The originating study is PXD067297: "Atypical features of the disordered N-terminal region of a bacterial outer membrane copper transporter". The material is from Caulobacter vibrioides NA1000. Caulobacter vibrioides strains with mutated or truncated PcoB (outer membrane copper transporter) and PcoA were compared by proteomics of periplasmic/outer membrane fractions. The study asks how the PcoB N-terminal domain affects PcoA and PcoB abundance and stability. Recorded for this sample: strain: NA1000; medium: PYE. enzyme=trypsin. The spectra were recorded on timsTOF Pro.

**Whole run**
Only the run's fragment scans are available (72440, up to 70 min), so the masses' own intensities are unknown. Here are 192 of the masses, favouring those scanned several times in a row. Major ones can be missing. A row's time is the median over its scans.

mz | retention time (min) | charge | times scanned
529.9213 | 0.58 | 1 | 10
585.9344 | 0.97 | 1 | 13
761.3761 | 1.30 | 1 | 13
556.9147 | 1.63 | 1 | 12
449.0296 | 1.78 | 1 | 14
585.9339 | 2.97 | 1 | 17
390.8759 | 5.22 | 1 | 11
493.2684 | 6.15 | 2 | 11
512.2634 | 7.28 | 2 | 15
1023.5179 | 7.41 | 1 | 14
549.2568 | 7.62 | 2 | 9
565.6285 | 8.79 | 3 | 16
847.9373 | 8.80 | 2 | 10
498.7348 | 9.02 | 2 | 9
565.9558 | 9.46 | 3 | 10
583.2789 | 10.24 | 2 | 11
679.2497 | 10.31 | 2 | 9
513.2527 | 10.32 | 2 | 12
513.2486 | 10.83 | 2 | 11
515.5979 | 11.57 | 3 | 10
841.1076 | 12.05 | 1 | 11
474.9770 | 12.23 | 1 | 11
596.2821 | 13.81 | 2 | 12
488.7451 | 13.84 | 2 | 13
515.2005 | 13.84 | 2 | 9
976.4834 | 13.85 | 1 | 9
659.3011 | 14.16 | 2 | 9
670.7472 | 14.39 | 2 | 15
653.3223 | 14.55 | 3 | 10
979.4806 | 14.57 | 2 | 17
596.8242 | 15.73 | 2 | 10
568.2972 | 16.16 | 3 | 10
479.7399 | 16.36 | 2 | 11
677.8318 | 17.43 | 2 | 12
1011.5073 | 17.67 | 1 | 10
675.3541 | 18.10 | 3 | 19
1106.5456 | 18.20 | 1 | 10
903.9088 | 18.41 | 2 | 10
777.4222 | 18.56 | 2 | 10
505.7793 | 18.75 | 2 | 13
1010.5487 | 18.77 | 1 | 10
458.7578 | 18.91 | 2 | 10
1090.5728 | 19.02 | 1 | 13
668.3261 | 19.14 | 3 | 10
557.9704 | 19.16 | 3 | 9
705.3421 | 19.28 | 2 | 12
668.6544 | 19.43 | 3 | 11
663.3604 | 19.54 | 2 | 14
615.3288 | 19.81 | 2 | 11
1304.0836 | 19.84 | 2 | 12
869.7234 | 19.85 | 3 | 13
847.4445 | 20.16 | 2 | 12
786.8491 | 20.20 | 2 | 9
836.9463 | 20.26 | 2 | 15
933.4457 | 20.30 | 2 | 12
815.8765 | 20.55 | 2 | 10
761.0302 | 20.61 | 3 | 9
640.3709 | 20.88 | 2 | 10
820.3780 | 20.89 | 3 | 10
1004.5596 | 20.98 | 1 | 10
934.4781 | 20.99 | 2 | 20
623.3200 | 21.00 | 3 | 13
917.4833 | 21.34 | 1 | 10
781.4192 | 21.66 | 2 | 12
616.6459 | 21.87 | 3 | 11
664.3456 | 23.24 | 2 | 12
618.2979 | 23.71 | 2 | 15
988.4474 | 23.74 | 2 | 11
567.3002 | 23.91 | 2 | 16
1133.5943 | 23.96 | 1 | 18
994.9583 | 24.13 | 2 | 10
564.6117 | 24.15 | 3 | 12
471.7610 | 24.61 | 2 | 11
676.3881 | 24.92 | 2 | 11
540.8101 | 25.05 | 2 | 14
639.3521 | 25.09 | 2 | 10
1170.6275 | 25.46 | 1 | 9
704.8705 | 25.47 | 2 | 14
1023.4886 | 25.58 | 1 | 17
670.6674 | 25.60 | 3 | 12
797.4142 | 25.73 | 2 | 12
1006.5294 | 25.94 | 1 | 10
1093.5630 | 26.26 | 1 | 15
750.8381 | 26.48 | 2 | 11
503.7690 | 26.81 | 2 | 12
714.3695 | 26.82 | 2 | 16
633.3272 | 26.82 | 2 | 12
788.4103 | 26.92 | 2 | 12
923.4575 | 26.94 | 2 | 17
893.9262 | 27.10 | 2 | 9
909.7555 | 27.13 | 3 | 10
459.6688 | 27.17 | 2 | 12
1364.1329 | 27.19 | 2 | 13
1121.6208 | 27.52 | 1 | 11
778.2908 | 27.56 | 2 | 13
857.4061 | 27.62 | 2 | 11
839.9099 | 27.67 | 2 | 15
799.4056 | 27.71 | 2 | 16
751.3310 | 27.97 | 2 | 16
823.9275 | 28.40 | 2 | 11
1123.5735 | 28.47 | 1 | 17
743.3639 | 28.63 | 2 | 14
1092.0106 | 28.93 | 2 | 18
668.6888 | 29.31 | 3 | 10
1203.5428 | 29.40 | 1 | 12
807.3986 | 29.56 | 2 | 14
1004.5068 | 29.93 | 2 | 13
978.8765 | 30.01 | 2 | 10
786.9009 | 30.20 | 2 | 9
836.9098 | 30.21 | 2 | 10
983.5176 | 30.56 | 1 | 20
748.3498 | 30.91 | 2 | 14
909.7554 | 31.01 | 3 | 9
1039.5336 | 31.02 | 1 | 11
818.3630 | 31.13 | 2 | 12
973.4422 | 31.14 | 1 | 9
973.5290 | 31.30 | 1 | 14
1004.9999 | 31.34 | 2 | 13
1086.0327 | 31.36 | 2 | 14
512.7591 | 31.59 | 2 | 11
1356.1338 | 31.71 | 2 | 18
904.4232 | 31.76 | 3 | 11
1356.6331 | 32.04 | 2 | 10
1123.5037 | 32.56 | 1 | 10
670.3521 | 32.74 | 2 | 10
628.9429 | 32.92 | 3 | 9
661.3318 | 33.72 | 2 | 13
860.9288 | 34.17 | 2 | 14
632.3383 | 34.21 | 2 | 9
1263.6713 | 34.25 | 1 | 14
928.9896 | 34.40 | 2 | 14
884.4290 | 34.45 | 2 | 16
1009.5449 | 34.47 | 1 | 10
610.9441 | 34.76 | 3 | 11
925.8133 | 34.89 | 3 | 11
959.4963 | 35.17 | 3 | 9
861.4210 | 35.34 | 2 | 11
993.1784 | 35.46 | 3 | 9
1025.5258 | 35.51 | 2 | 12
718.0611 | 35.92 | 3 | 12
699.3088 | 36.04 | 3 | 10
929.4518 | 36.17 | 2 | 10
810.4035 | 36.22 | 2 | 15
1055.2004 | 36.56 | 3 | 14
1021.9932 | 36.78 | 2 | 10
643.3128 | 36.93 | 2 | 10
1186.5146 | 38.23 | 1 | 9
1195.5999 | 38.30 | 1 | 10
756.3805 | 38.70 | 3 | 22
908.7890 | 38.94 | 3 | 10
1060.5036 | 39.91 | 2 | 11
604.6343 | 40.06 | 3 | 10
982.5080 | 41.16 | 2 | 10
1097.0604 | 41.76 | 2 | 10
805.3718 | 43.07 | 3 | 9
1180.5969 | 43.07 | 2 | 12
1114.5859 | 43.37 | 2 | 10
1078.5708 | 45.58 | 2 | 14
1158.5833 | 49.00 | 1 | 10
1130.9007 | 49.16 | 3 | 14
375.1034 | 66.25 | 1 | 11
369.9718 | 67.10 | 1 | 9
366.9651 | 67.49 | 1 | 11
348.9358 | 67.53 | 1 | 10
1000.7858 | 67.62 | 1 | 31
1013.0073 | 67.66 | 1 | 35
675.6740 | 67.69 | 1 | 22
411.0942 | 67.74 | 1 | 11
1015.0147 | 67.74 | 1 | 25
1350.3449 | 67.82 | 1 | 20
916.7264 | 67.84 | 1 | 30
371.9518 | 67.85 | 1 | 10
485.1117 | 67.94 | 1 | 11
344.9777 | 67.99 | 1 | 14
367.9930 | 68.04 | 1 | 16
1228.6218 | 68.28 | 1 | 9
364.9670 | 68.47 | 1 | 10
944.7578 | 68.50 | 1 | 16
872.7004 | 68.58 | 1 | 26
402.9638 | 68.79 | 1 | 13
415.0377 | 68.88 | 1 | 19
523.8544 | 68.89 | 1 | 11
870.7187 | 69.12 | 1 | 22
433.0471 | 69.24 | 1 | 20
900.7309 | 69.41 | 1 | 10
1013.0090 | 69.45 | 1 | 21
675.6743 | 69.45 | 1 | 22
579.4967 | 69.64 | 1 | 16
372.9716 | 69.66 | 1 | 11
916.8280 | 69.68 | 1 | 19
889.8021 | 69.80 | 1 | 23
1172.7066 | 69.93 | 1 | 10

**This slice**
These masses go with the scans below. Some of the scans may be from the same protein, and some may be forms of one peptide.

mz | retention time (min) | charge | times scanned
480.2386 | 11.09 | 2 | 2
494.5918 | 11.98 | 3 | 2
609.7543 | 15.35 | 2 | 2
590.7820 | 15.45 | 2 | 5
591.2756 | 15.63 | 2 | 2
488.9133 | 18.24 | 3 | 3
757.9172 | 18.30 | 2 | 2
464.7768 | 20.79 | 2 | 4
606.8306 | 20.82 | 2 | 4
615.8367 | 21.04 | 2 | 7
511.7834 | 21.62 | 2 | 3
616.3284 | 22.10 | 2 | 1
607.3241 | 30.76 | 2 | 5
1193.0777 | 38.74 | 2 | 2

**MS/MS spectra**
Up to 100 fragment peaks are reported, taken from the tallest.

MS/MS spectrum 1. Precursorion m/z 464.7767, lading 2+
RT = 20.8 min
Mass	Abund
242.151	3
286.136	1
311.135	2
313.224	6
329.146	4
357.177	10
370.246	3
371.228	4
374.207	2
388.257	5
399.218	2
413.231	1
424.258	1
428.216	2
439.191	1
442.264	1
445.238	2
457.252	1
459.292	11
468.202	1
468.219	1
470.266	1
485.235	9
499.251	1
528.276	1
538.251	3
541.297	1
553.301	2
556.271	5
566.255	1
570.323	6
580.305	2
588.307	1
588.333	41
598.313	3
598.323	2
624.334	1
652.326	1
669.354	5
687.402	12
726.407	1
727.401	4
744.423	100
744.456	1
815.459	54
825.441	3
Fragment annotation: y3 at 388.257 | y4 at 459.292 | y5 at 588.333 | y6 at 687.402 | y7 at 744.423 | y8 at 815.459 | b3 at 242.151 | b6 at 541.297 | b7 at 669.354 | y3-H2O at 370.246 | y3-NH3 at 371.228 | y4-NH3 at 442.264 | y5-H2O at 570.323 | y7-H2O at 726.407 | y7-NH3 at 727.401 | b7-NH3 at 652.326 | internal EAQ-H2O at 311.135 | internal EAQ at 329.146 | internal AGVE at 357.177 | internal VEAQ at 428.216
Best hit: LAGVEAQIK, very strong
From: Type I secretion outer membrane protein RsaFa (rsaFa, A0A0H3C731)

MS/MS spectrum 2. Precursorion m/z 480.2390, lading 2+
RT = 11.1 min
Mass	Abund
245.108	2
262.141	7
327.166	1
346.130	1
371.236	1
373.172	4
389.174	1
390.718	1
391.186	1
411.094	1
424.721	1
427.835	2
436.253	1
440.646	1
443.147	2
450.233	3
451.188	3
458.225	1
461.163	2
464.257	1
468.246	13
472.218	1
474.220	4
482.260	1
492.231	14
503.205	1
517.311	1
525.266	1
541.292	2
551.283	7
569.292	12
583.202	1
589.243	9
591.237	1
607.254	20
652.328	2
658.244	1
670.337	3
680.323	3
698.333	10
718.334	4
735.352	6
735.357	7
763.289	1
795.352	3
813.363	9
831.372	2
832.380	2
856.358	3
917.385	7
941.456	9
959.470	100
Fragment annotation: y2 at 262.141 | y3 at 391.186 | y4 at 492.231 | y5 at 607.254 | y6 at 735.352 | y7²⁺ at 424.721 | b4 at 468.246 | b5 at 569.292 | b6 at 698.333 | b7 at 813.363 | y3-H2O at 373.172 | y4-H2O at 474.220 | y5-H2O at 589.243 | y6-NH3 at 718.334 | b4-H2O at 450.233 | b5-H2O at 551.283 | b6-H2O at 680.323 | b7-H2O at 795.352 | a6 at 670.337 | p at 959.470
Best hit: (pyro)-QLKDTEDK, very strong
From: Type I secretion outer membrane protein RsaFa (rsaFa, A0A0H3C731)

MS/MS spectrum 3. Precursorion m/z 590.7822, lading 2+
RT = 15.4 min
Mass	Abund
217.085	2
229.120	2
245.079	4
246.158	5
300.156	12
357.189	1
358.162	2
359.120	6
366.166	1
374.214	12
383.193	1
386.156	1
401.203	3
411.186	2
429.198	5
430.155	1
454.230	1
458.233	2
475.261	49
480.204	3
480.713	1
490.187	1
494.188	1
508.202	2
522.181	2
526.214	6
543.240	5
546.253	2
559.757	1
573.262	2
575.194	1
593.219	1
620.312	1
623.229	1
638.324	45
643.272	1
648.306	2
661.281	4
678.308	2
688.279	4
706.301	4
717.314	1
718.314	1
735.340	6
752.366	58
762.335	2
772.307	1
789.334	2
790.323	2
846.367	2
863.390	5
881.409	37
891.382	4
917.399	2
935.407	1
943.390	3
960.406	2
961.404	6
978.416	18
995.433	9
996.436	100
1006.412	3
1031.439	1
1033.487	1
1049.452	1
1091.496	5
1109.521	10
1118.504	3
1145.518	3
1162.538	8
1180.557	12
Fragment annotation: y2 at 246.158 | y3 at 374.214 | y4 at 475.261 | y5 at 638.324 | y6 at 752.366 | y7 at 881.409 | y8 at 996.436 | y9 at 1109.521 | b3 at 300.156 | b4 at 429.198 | b5 at 543.240 | b6 at 706.301 | b8 at 935.407 | y3-NH3 at 357.189 | y4-NH3 at 458.233 | y5-H2O at 620.312 | y6-NH3 at 735.340 | y9-H2O²⁺ at 546.253 | b4-H2O at 411.186 | b5-NH3 at 526.214 | b7-H2O at 789.334 | b7-NH3 at 790.323 | b8-H2O at 917.399 | a4 at 401.203 | a6 at 678.308 | p at 1180.557 | internal LD at 229.120 | internal LDE at 358.162 | internal DEN at 359.120 | internal ENYT at 508.202 | internal DENY at 522.181
Best hit: ALDENYTQAR, very strong
From: Type I secretion outer membrane protein RsaFa (rsaFa, A0A0H3C731)

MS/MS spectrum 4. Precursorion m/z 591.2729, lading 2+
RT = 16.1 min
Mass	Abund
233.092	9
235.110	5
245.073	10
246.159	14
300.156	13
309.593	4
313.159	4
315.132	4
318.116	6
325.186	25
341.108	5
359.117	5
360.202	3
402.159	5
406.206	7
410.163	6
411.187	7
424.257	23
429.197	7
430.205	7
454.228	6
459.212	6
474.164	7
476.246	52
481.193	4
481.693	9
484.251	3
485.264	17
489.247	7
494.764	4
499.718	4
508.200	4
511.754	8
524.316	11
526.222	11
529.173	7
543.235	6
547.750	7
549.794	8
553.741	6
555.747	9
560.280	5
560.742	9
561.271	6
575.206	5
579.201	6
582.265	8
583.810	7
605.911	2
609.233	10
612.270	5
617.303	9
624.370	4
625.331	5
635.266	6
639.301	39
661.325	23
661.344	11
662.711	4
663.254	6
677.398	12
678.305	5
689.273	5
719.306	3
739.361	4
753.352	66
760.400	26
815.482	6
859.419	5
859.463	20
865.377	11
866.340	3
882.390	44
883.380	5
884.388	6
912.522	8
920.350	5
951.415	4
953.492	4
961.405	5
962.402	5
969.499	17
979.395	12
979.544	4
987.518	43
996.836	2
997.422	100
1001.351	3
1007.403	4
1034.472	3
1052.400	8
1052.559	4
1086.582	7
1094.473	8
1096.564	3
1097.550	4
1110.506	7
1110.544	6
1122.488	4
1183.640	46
Against scan 3, this peptide measures about 0.98 Da heavier. Shared peaks include that scan's b3, b4, b5 and y2. Moved by the same mass: that scan's y4 to 476.246, y5 to 639.301, y6 to 753.352, y7 to 882.390, y8 to 997.422.
Fragment annotation: y2 at 246.159 | y4 at 476.246 | y5 at 639.301 | y6 at 753.352 | y7 at 882.390 | y8 at 997.422 | y9 at 1110.506 | y9²⁺ at 555.747 | b3 at 300.156 | b4 at 429.197 | b5 at 543.235 | y4-NH3 at 459.212 | y7-NH3 at 865.377 | b4-H2O at 411.187 | b5-NH3 at 526.222 | b6-NH3 at 689.273 | p-H2O²⁺ at 582.265 | internal DEN-H2O at 341.108 | internal DEN at 359.117 | internal ENYT at 508.200
Best hit: ALDENYTQ(deam)AR, very strong
From: Type I secretion outer membrane protein RsaFa (rsaFa, A0A0H3C731)

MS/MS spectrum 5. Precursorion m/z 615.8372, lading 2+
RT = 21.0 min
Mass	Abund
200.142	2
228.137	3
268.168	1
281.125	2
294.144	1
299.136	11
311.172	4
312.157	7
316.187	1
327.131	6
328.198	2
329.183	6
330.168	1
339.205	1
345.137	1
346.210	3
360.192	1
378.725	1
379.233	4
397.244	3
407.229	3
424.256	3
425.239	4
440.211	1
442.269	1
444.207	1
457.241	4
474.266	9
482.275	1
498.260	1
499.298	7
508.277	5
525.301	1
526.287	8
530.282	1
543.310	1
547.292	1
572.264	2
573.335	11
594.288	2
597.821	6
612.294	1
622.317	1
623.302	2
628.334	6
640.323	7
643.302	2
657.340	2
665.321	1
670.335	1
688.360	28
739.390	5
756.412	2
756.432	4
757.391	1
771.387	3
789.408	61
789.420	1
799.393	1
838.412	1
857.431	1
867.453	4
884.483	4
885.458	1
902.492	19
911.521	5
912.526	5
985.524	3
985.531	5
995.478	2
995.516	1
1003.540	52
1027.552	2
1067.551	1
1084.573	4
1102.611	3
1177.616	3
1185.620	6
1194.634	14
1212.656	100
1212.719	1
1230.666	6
Fragment annotation: y3 at 346.210 | y4 at 474.266 | y5 at 573.335 | y6 at 688.360 | y7 at 789.408 | y8 at 902.492 | y9 at 1003.540 | y10 at 1102.611 | b2 at 228.137 | b3 at 329.183 | b4 at 442.269 | b5 at 543.310 | b8 at 885.458 | b10 at 1084.573 | y3-H2O at 328.198 | y4-NH3 at 457.241 | y7-H2O at 771.387 | y8-H2O at 884.483 | y9-H2O at 985.531 | b3-H2O at 311.172 | b3-NH3 at 312.157 | b4-H2O at 424.256 | b4-NH3 at 425.239 | b5-H2O at 525.301 | b5-NH3 at 526.287 | b6-H2O at 640.323 | b7-H2O at 739.390 | b8-H2O at 867.453 | b9-H2O at 995.516 | b10-NH3 at 1067.551 | a2 at 200.142 | p at 1230.666 | internal TLT at 316.187 | internal LTD at 330.168 | internal TDVQ at 444.207
Best hit: QVTLTDVQQAK, very strong
From: Type I secretion outer membrane protein RsaFa (rsaFa, A0A0H3C731)

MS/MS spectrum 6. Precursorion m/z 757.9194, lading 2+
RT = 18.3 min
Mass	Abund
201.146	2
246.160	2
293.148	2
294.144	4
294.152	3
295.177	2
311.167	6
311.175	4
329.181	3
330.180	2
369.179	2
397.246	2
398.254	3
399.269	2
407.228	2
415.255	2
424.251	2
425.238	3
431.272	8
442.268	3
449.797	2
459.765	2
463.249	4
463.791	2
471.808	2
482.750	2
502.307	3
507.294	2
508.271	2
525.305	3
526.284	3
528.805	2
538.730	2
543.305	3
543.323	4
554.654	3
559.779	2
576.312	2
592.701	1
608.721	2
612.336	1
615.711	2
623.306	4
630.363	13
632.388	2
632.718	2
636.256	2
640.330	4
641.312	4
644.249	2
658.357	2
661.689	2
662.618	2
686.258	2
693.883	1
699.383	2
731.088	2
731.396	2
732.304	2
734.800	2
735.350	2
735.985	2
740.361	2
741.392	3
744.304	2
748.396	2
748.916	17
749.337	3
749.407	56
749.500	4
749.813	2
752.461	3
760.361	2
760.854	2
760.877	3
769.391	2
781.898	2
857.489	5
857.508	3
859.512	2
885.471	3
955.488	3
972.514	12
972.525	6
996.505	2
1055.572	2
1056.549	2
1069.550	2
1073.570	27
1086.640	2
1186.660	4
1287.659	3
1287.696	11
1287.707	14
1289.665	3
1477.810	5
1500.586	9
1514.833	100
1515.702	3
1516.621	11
Compared with scan 5, the neutral mass is about 284.16 Da heavier. The peaks in common include scan 5's b3, b4, b5 and b8. Shifted by that mass: scan 5's y3 to 630.363 (y5 here), y5 to 857.489 (y7 here), y6 to 972.525 (y8 here), y7 to 1073.570 (y9 here), y8 to 1186.660 (y10 here).
Fragment annotation: y2 at 246.160 | y3 at 431.272 | y4 at 502.307 | y5 at 630.363 | y7 at 857.489 | y8 at 972.525 | y9 at 1073.570 | y10 at 1186.660 | y11 at 1287.707 | y12²⁺ at 693.883 | b3 at 329.181 | b4 at 442.268 | b5 at 543.305 | b8 at 885.471 | y6-NH3 at 741.392 | y8-NH3 at 955.488 | y9-H2O at 1055.572 | y9-NH3 at 1056.549 | b3-H2O at 311.175 | b4-H2O at 424.251 | b4-NH3 at 425.238 | b5-H2O at 525.305 | b5-NH3 at 526.284 | b6-H2O at 640.330 | b6-NH3 at 641.312 | b9-NH3 at 996.505 | p-H2O²⁺ at 748.916 | p-NH3²⁺ at 749.407 | p at 1514.833 | internal VTLT at 415.255
Best hit: QVTLTDVQQAK(cam)AR, strong
From: Type I secretion outer membrane protein RsaFa (rsaFa, A0A0H3C731)

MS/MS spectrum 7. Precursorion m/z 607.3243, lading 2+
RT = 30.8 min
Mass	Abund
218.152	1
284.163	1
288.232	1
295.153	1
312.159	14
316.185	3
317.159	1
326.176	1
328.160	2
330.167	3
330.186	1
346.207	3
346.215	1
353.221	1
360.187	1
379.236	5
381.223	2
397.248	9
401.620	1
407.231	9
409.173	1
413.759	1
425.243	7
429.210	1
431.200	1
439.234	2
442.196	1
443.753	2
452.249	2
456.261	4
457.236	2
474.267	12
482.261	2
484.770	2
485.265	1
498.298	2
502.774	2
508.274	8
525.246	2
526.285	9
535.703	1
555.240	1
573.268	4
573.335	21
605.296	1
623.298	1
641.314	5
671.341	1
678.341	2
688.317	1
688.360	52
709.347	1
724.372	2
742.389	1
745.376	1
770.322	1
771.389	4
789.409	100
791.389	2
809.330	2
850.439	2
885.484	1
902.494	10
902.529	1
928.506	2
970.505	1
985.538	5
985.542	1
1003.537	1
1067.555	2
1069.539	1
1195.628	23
Against scan 5, this peptide measures about 17.03 Da lighter. The peaks in common include that scan's y3, y4, y5, y6, y7, y8 and y9. Shifted by that mass: that scan's b3 to 312.159, b4 to 425.243, b5 to 526.285, b10 to 1067.555.
Fragment annotation: y2 at 218.152 | y3 at 346.207 | y4 at 474.267 | y5 at 573.335 | y6 at 688.360 | y7 at 789.409 | y8 at 902.494 | y9 at 1003.537 | b3 at 312.159 | b4 at 425.243 | b5 at 526.285 | b6 at 641.314 | b10 at 1067.555 | y4-NH3 at 457.236 | y6-NH3 at 671.341 | y7-H2O at 771.389 | y8-NH3 at 885.484 | y9-H2O at 985.538 | b4-H2O at 407.231 | b5-H2O at 508.274 | b6-H2O at 623.298 | b8-H2O at 850.439 | a3 at 284.163 | a4 at 397.248 | internal TLT at 316.185 | internal QQA at 328.160 | internal LTD at 330.167
Best hit: (pyro)-QVTLTDVQQAK, very strong
From: Type I secretion outer membrane protein RsaFa (rsaFa, A0A0H3C731)

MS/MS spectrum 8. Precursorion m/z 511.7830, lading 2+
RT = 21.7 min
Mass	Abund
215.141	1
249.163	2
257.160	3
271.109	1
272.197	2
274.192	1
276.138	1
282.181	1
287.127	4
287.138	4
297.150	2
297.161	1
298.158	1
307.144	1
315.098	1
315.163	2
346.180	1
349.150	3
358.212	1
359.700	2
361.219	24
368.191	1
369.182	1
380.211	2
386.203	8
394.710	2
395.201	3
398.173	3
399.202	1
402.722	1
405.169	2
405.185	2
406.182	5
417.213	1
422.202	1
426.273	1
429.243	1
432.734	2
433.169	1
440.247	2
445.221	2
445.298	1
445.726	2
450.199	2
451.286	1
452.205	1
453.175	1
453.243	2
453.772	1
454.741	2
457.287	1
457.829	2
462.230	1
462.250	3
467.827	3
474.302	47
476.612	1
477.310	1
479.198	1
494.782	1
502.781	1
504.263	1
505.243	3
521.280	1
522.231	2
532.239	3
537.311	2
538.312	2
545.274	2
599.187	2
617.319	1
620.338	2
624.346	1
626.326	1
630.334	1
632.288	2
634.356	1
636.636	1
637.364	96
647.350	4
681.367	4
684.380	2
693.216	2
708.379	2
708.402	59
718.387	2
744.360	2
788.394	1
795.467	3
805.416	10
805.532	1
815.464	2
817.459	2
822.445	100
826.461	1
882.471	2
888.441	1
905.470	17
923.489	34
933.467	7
Fragment annotation: y3 at 361.219 | y4 at 474.302 | y5 at 637.364 | y6 at 708.402 | y7 at 822.445 | y8 at 923.489 | y8²⁺ at 462.250 | b3 at 315.163 | b4 at 386.203 | y2-NH3 at 257.160 | y5-NH3 at 620.338 | y7-NH3 at 805.416 | y7-H2O²⁺ at 402.722 | y8-H2O²⁺ at 453.243 | b4-H2O at 368.191 | b5-NH3 at 532.239 | p-H2O²⁺ at 502.781 | internal NAY at 349.150 | internal TNAY at 450.199 | internal NAYI at 462.230
Best hit: VTNAYISVR, very strong
From: Type I secretion outer membrane protein RsaFa (rsaFa, A0A0H3C731)

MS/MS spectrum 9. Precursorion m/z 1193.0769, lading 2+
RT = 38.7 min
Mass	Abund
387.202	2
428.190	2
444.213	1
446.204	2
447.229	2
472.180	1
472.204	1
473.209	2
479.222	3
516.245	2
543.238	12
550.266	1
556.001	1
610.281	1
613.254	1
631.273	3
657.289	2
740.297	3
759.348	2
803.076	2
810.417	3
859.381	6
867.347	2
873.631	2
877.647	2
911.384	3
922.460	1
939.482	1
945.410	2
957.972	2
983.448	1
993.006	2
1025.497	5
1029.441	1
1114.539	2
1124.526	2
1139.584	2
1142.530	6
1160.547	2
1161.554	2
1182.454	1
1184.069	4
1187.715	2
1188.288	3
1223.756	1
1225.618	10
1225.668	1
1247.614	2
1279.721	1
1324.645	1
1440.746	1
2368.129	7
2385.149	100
Fragment annotation: y4 at 447.229 | y7 at 810.417 | y9 at 1025.497 | y11 at 1225.618 | y19²⁺ at 993.006 | b5 at 472.204 | b6 at 543.238 | b9 at 859.381 | b12 at 1160.547 | b7-NH3 at 613.254 | b11-H2O at 1029.441 | b12-H2O at 1142.530 | p-H2O²⁺ at 1184.069 | p at 2385.149 | b12 M+1 at 1161.554
Best hit: N(deam)GVEAASQTSTLSLSQSLYTNGR, strong
From: Type I secretion outer membrane protein RsaFa (rsaFa, A0A0H3C731)

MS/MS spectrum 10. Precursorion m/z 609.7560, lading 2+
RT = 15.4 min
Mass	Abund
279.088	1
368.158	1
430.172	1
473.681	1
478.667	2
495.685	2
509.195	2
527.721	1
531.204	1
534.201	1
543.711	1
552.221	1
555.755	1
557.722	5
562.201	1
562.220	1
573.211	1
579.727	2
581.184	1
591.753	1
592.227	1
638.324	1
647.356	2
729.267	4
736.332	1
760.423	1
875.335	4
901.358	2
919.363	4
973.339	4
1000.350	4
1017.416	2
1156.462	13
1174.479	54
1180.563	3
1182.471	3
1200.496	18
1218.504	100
Fragment annotation: y5 at 638.324 | y7 at 919.363 | b5 at 581.184 | b8 at 973.339 | y7-H2O at 901.358 | p at 1218.504
Best hit: ALDENYTQAR with a calcium ion in place of two protons (+37.947 Da) (unlocalised), weak
From: Type I secretion outer membrane protein RsaFa (rsaFa, A0A0H3C731), if the peptide is right

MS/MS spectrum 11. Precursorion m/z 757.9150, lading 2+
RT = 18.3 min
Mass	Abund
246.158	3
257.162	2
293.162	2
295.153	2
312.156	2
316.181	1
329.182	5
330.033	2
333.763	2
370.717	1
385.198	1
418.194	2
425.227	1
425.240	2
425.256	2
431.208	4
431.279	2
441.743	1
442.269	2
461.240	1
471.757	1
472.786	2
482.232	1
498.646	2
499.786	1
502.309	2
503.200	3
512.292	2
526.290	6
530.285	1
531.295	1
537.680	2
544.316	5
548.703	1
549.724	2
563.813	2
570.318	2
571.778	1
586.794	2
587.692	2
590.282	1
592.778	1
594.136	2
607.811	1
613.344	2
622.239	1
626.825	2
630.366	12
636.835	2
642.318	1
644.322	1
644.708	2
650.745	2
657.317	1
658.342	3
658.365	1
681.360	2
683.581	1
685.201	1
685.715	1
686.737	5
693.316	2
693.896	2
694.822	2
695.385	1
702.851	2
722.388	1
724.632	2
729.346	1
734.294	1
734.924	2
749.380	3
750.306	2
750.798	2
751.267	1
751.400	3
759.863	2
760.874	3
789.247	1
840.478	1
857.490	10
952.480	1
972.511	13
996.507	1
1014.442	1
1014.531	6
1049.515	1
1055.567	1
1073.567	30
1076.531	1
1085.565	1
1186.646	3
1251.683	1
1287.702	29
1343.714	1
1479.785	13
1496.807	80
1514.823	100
The same precursor as scan 6 and at about the same time. The peaks in common include that scan's y4, y5, y7, y8, y9, y10, y11 and y12²⁺.
Fragment annotation: y2 at 246.158 | y3 at 431.279 | y4 at 502.309 | y5 at 630.366 | y7 at 857.490 | y8 at 972.511 | y9 at 1073.567 | y10 at 1186.646 | y11 at 1287.702 | y12²⁺ at 693.896 | b3 at 329.182 | b4 at 442.269 | b6 at 658.342 | y5-NH3 at 613.344 | y7-NH3 at 840.478 | y9-H2O at 1055.567 | b3-NH3 at 312.156 | b4-NH3 at 425.240 | b5-NH3 at 526.290 | b9-NH3 at 996.507 | b11-H2O at 1251.683 | b11-NH3²⁺ at 626.825 | p at 1514.823
Best hit: QVTLTDVQQAK(cam)AR, strong
From: Type I secretion outer membrane protein RsaFa (rsaFa, A0A0H3C731)

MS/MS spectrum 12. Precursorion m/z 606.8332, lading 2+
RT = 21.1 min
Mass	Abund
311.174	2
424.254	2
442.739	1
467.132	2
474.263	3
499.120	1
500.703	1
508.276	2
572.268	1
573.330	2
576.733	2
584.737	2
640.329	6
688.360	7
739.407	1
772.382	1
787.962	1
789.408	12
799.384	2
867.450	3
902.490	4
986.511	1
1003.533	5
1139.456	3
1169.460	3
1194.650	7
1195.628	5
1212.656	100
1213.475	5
Fragment annotation: no ion series assigned
Best hit: unknown

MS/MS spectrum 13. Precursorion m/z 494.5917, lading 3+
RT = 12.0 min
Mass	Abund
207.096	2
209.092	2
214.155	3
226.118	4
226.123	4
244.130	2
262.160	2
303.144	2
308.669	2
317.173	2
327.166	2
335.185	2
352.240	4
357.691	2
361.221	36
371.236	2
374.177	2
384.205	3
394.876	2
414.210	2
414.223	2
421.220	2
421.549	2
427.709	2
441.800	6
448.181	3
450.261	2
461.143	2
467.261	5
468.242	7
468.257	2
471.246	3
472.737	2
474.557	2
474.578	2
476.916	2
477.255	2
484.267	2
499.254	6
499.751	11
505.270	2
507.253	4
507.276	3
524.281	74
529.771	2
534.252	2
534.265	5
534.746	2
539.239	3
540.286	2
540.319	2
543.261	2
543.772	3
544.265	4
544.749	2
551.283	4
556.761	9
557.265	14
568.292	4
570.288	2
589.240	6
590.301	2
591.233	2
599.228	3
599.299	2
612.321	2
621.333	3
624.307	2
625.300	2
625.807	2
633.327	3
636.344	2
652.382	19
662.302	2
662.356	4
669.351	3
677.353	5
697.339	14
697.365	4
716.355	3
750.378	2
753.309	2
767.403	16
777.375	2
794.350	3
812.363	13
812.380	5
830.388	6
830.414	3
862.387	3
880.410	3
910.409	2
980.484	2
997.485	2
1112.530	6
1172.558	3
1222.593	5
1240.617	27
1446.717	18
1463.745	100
Fragment annotation: y3 at 361.221 | y4 at 524.281 | y5 at 652.382 | y6 at 767.403 | y6²⁺ at 384.205 | y8 at 997.485 | y8²⁺ at 499.254 | y9 at 1112.530 | y9²⁺ at 556.761 | y10 at 1240.617 | y10³⁺ at 414.210 | y11²⁺ at 677.353 | b7 at 830.388 | y4-NH3 at 507.253 | y6-NH3 at 750.378 | y8-NH3 at 980.484 | y10-H2O at 1222.593 | b3-H2O at 352.240 | b4-H2O at 467.261 | b4-NH3 at 468.242 | b6-H2O at 697.339 | b7-H2O at 812.380 | a2 at 214.155 | internal KD at 244.130
Best hit: QLKDTEDKYSVR, very strong
From: Type I secretion outer membrane protein RsaFa (rsaFa, A0A0H3C731)

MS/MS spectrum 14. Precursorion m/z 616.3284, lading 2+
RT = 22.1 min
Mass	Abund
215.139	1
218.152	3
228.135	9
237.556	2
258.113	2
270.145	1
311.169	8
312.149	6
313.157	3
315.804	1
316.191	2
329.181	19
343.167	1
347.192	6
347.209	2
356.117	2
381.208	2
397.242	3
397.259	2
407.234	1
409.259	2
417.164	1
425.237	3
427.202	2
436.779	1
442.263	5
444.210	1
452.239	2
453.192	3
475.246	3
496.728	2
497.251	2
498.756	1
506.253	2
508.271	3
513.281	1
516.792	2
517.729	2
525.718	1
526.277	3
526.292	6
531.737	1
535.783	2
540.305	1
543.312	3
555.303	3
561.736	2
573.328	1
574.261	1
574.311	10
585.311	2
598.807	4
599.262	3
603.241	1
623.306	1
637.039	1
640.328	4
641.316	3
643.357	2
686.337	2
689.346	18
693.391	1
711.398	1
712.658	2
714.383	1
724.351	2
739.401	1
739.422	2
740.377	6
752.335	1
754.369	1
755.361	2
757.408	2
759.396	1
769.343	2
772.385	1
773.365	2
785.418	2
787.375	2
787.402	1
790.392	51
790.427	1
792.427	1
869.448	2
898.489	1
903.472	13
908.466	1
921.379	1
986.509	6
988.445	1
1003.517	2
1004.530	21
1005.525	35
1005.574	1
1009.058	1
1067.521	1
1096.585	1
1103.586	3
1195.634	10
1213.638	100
Against scan 5, the neutral mass is about 0.98 Da heavier. Recurring here: scan 5's b2, b3, b4 and b5. Moved by the same mass: scan 5's y3 to 347.192, y4 to 475.246, y5 to 574.311, y6 to 689.346, y7 to 790.392.
Fragment annotation: y2 at 218.152 | y3 at 347.192 | y4 at 475.246 | y5 at 574.311 | y6 at 689.346 | y7 at 790.392 | y8 at 903.472 | y8²⁺ at 452.239 | y9 at 1004.530 | y10 at 1103.586 | b2 at 228.135 | b3 at 329.181 | b4 at 442.263 | b5 at 543.312 | b7 at 757.408 | y7-H2O at 772.385 | y7-NH3 at 773.365 | y9-H2O at 986.509 | b3-H2O at 311.169 | b3-NH3 at 312.149 | b4-NH3 at 425.237 | b5-NH3 at 526.292 | b6-H2O at 640.328 | b6-NH3 at 641.316 | b7-H2O at 739.401 | b7-NH3 at 740.377 | b10-H2O at 1067.521 | internal TL at 215.139 | internal TDVQ at 444.210
Best hit: QVTLTDVQQ(deam)AK, strong
From: Type I secretion outer membrane protein RsaFa (rsaFa, A0A0H3C731)

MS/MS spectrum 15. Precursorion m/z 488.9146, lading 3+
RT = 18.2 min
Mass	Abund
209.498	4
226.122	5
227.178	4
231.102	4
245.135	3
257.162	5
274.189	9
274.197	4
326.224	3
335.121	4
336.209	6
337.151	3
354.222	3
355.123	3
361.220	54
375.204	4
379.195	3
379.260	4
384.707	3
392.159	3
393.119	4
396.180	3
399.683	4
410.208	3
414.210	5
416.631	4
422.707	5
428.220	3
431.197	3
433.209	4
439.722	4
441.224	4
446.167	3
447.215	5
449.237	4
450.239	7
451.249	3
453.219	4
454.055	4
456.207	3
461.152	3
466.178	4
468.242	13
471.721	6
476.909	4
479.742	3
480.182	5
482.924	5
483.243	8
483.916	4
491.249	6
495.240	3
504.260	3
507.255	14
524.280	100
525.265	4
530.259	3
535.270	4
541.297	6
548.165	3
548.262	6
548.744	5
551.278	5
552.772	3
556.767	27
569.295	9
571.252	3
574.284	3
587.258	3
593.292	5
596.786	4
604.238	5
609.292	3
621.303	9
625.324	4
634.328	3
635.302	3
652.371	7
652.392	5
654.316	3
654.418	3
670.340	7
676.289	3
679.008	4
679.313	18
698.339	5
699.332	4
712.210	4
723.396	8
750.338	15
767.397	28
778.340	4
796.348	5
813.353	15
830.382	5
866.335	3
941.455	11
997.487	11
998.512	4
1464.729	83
Against scan 13, the neutral mass is about 17.03 Da lighter. The peaks in common include that scan's y3, y4, y5, y6, y8, y9²⁺ and y10³⁺. Shifted by that mass: scan 13's b7 to 813.353.
Fragment annotation: y2 at 274.189 | y3 at 361.220 | y4 at 524.280 | y5 at 652.371 | y6 at 767.397 | y8 at 997.487 | y9²⁺ at 556.767 | y10³⁺ at 414.210 | b4 at 468.242 | b5 at 569.295 | b6 at 698.339 | b7 at 813.353 | b8 at 941.455 | b9²⁺ at 552.772 | y2-NH3 at 257.162 | y4-NH3 at 507.255 | y6-H2O²⁺ at 375.204 | y7-H2O²⁺ at 439.722 | y9-NH3²⁺ at 548.262 | b4-H2O at 450.239 | b5-H2O at 551.278 | b7-NH3 at 796.348 | a5 at 541.297 | a6 at 670.340 | p-NH3³⁺ at 483.243 | p at 1464.729 | internal KYS at 379.195 | internal DTED at 461.152
Best hit: (pyro)-QLKDTEDKYSVR, very strong
From: Type I secretion outer membrane protein RsaFa (rsaFa, A0A0H3C731)

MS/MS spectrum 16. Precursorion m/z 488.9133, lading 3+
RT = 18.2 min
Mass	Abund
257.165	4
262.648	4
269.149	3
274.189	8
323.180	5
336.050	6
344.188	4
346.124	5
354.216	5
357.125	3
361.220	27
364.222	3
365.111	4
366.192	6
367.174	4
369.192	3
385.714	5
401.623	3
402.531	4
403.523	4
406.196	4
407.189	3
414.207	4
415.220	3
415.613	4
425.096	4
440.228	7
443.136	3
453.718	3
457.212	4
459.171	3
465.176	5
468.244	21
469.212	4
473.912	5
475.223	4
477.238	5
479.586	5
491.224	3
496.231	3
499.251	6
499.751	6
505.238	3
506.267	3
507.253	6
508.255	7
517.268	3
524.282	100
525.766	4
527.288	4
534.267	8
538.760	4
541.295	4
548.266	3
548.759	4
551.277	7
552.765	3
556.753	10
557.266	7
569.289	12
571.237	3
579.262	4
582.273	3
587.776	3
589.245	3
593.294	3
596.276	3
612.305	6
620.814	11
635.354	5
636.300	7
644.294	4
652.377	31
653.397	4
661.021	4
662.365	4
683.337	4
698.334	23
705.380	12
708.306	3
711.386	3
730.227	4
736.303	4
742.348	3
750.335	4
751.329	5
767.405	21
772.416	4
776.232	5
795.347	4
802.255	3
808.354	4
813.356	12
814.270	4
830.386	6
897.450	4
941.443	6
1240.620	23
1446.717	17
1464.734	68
Same precursor as scan 15 and at about the same time. Recurring here: that scan's b8, b9²⁺, y2, y3, y4, y5, y6 and y10³⁺.
Fragment annotation: y2 at 274.189 | y3 at 361.220 | y4 at 524.282 | y4²⁺ at 262.648 | y5 at 652.377 | y6 at 767.405 | y8²⁺ at 499.251 | y10 at 1240.620 | y10²⁺ at 620.814 | y10³⁺ at 414.207 | b4 at 468.244 | b5 at 569.289 | b6 at 698.334 | b7 at 813.356 | b7²⁺ at 407.189 | b8 at 941.443 | b9²⁺ at 552.765 | b10²⁺ at 596.276 | y2-NH3 at 257.165 | y3-NH3 at 344.188 | y4-H2O at 506.267 | y4-NH3 at 507.253 | y5-NH3 at 635.354 | y10-NH3²⁺ at 612.305 | b5-H2O at 551.277 | b7-H2O at 795.347 | b10-NH3²⁺ at 587.776 | a5 at 541.295 | p at 1464.734 | internal DTE at 346.124 | y8²⁺ M+1 at 499.751
Best hit: (pyro)-QLKDTEDKYSVR, very strong
From: Type I secretion outer membrane protein RsaFa (rsaFa, A0A0H3C731)

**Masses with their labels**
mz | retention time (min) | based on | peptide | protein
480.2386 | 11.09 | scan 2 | (pyro)-QLKDTEDK | rsaFa
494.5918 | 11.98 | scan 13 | QLKDTEDKYSVR | rsaFa
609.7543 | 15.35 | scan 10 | ALDENYTQAR plus a calcium ion in place of two protons (+37.947 Da), site not determined (only a guess) | rsaFa, if the peptide is right
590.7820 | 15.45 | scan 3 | ALDENYTQAR | rsaFa
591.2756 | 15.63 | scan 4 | ALDENYTQ(deam)AR | rsaFa
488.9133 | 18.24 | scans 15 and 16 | (pyro)-QLKDTEDKYSVR | rsaFa
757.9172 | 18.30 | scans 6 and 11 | QVTLTDVQQAK(cam)AR | rsaFa
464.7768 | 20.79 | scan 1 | LAGVEAQIK | rsaFa
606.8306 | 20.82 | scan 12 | not assigned | -
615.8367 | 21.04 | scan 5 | QVTLTDVQQAK | rsaFa
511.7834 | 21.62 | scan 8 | VTNAYISVR | rsaFa
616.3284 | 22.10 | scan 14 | QVTLTDVQQ(deam)AK | rsaFa
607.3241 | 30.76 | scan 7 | (pyro)-QVTLTDVQQAK | rsaFa
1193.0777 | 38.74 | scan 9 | N(deam)GVEAASQTSTLSLSQSLYTNGR | rsaFa

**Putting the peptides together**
- Scans 1, 2, 3, 4, 5, 6, 7, 8, 9, 11, 13, 14, 15 and 16: 8 peptides of Type I secretion outer membrane protein RsaFa (rsaFa, A0A0H3C731). These scans cover residues 58-67, 92-114, 119-127, 144-152 and 171-195 of its 527 residues. Scan 10 may belong here too.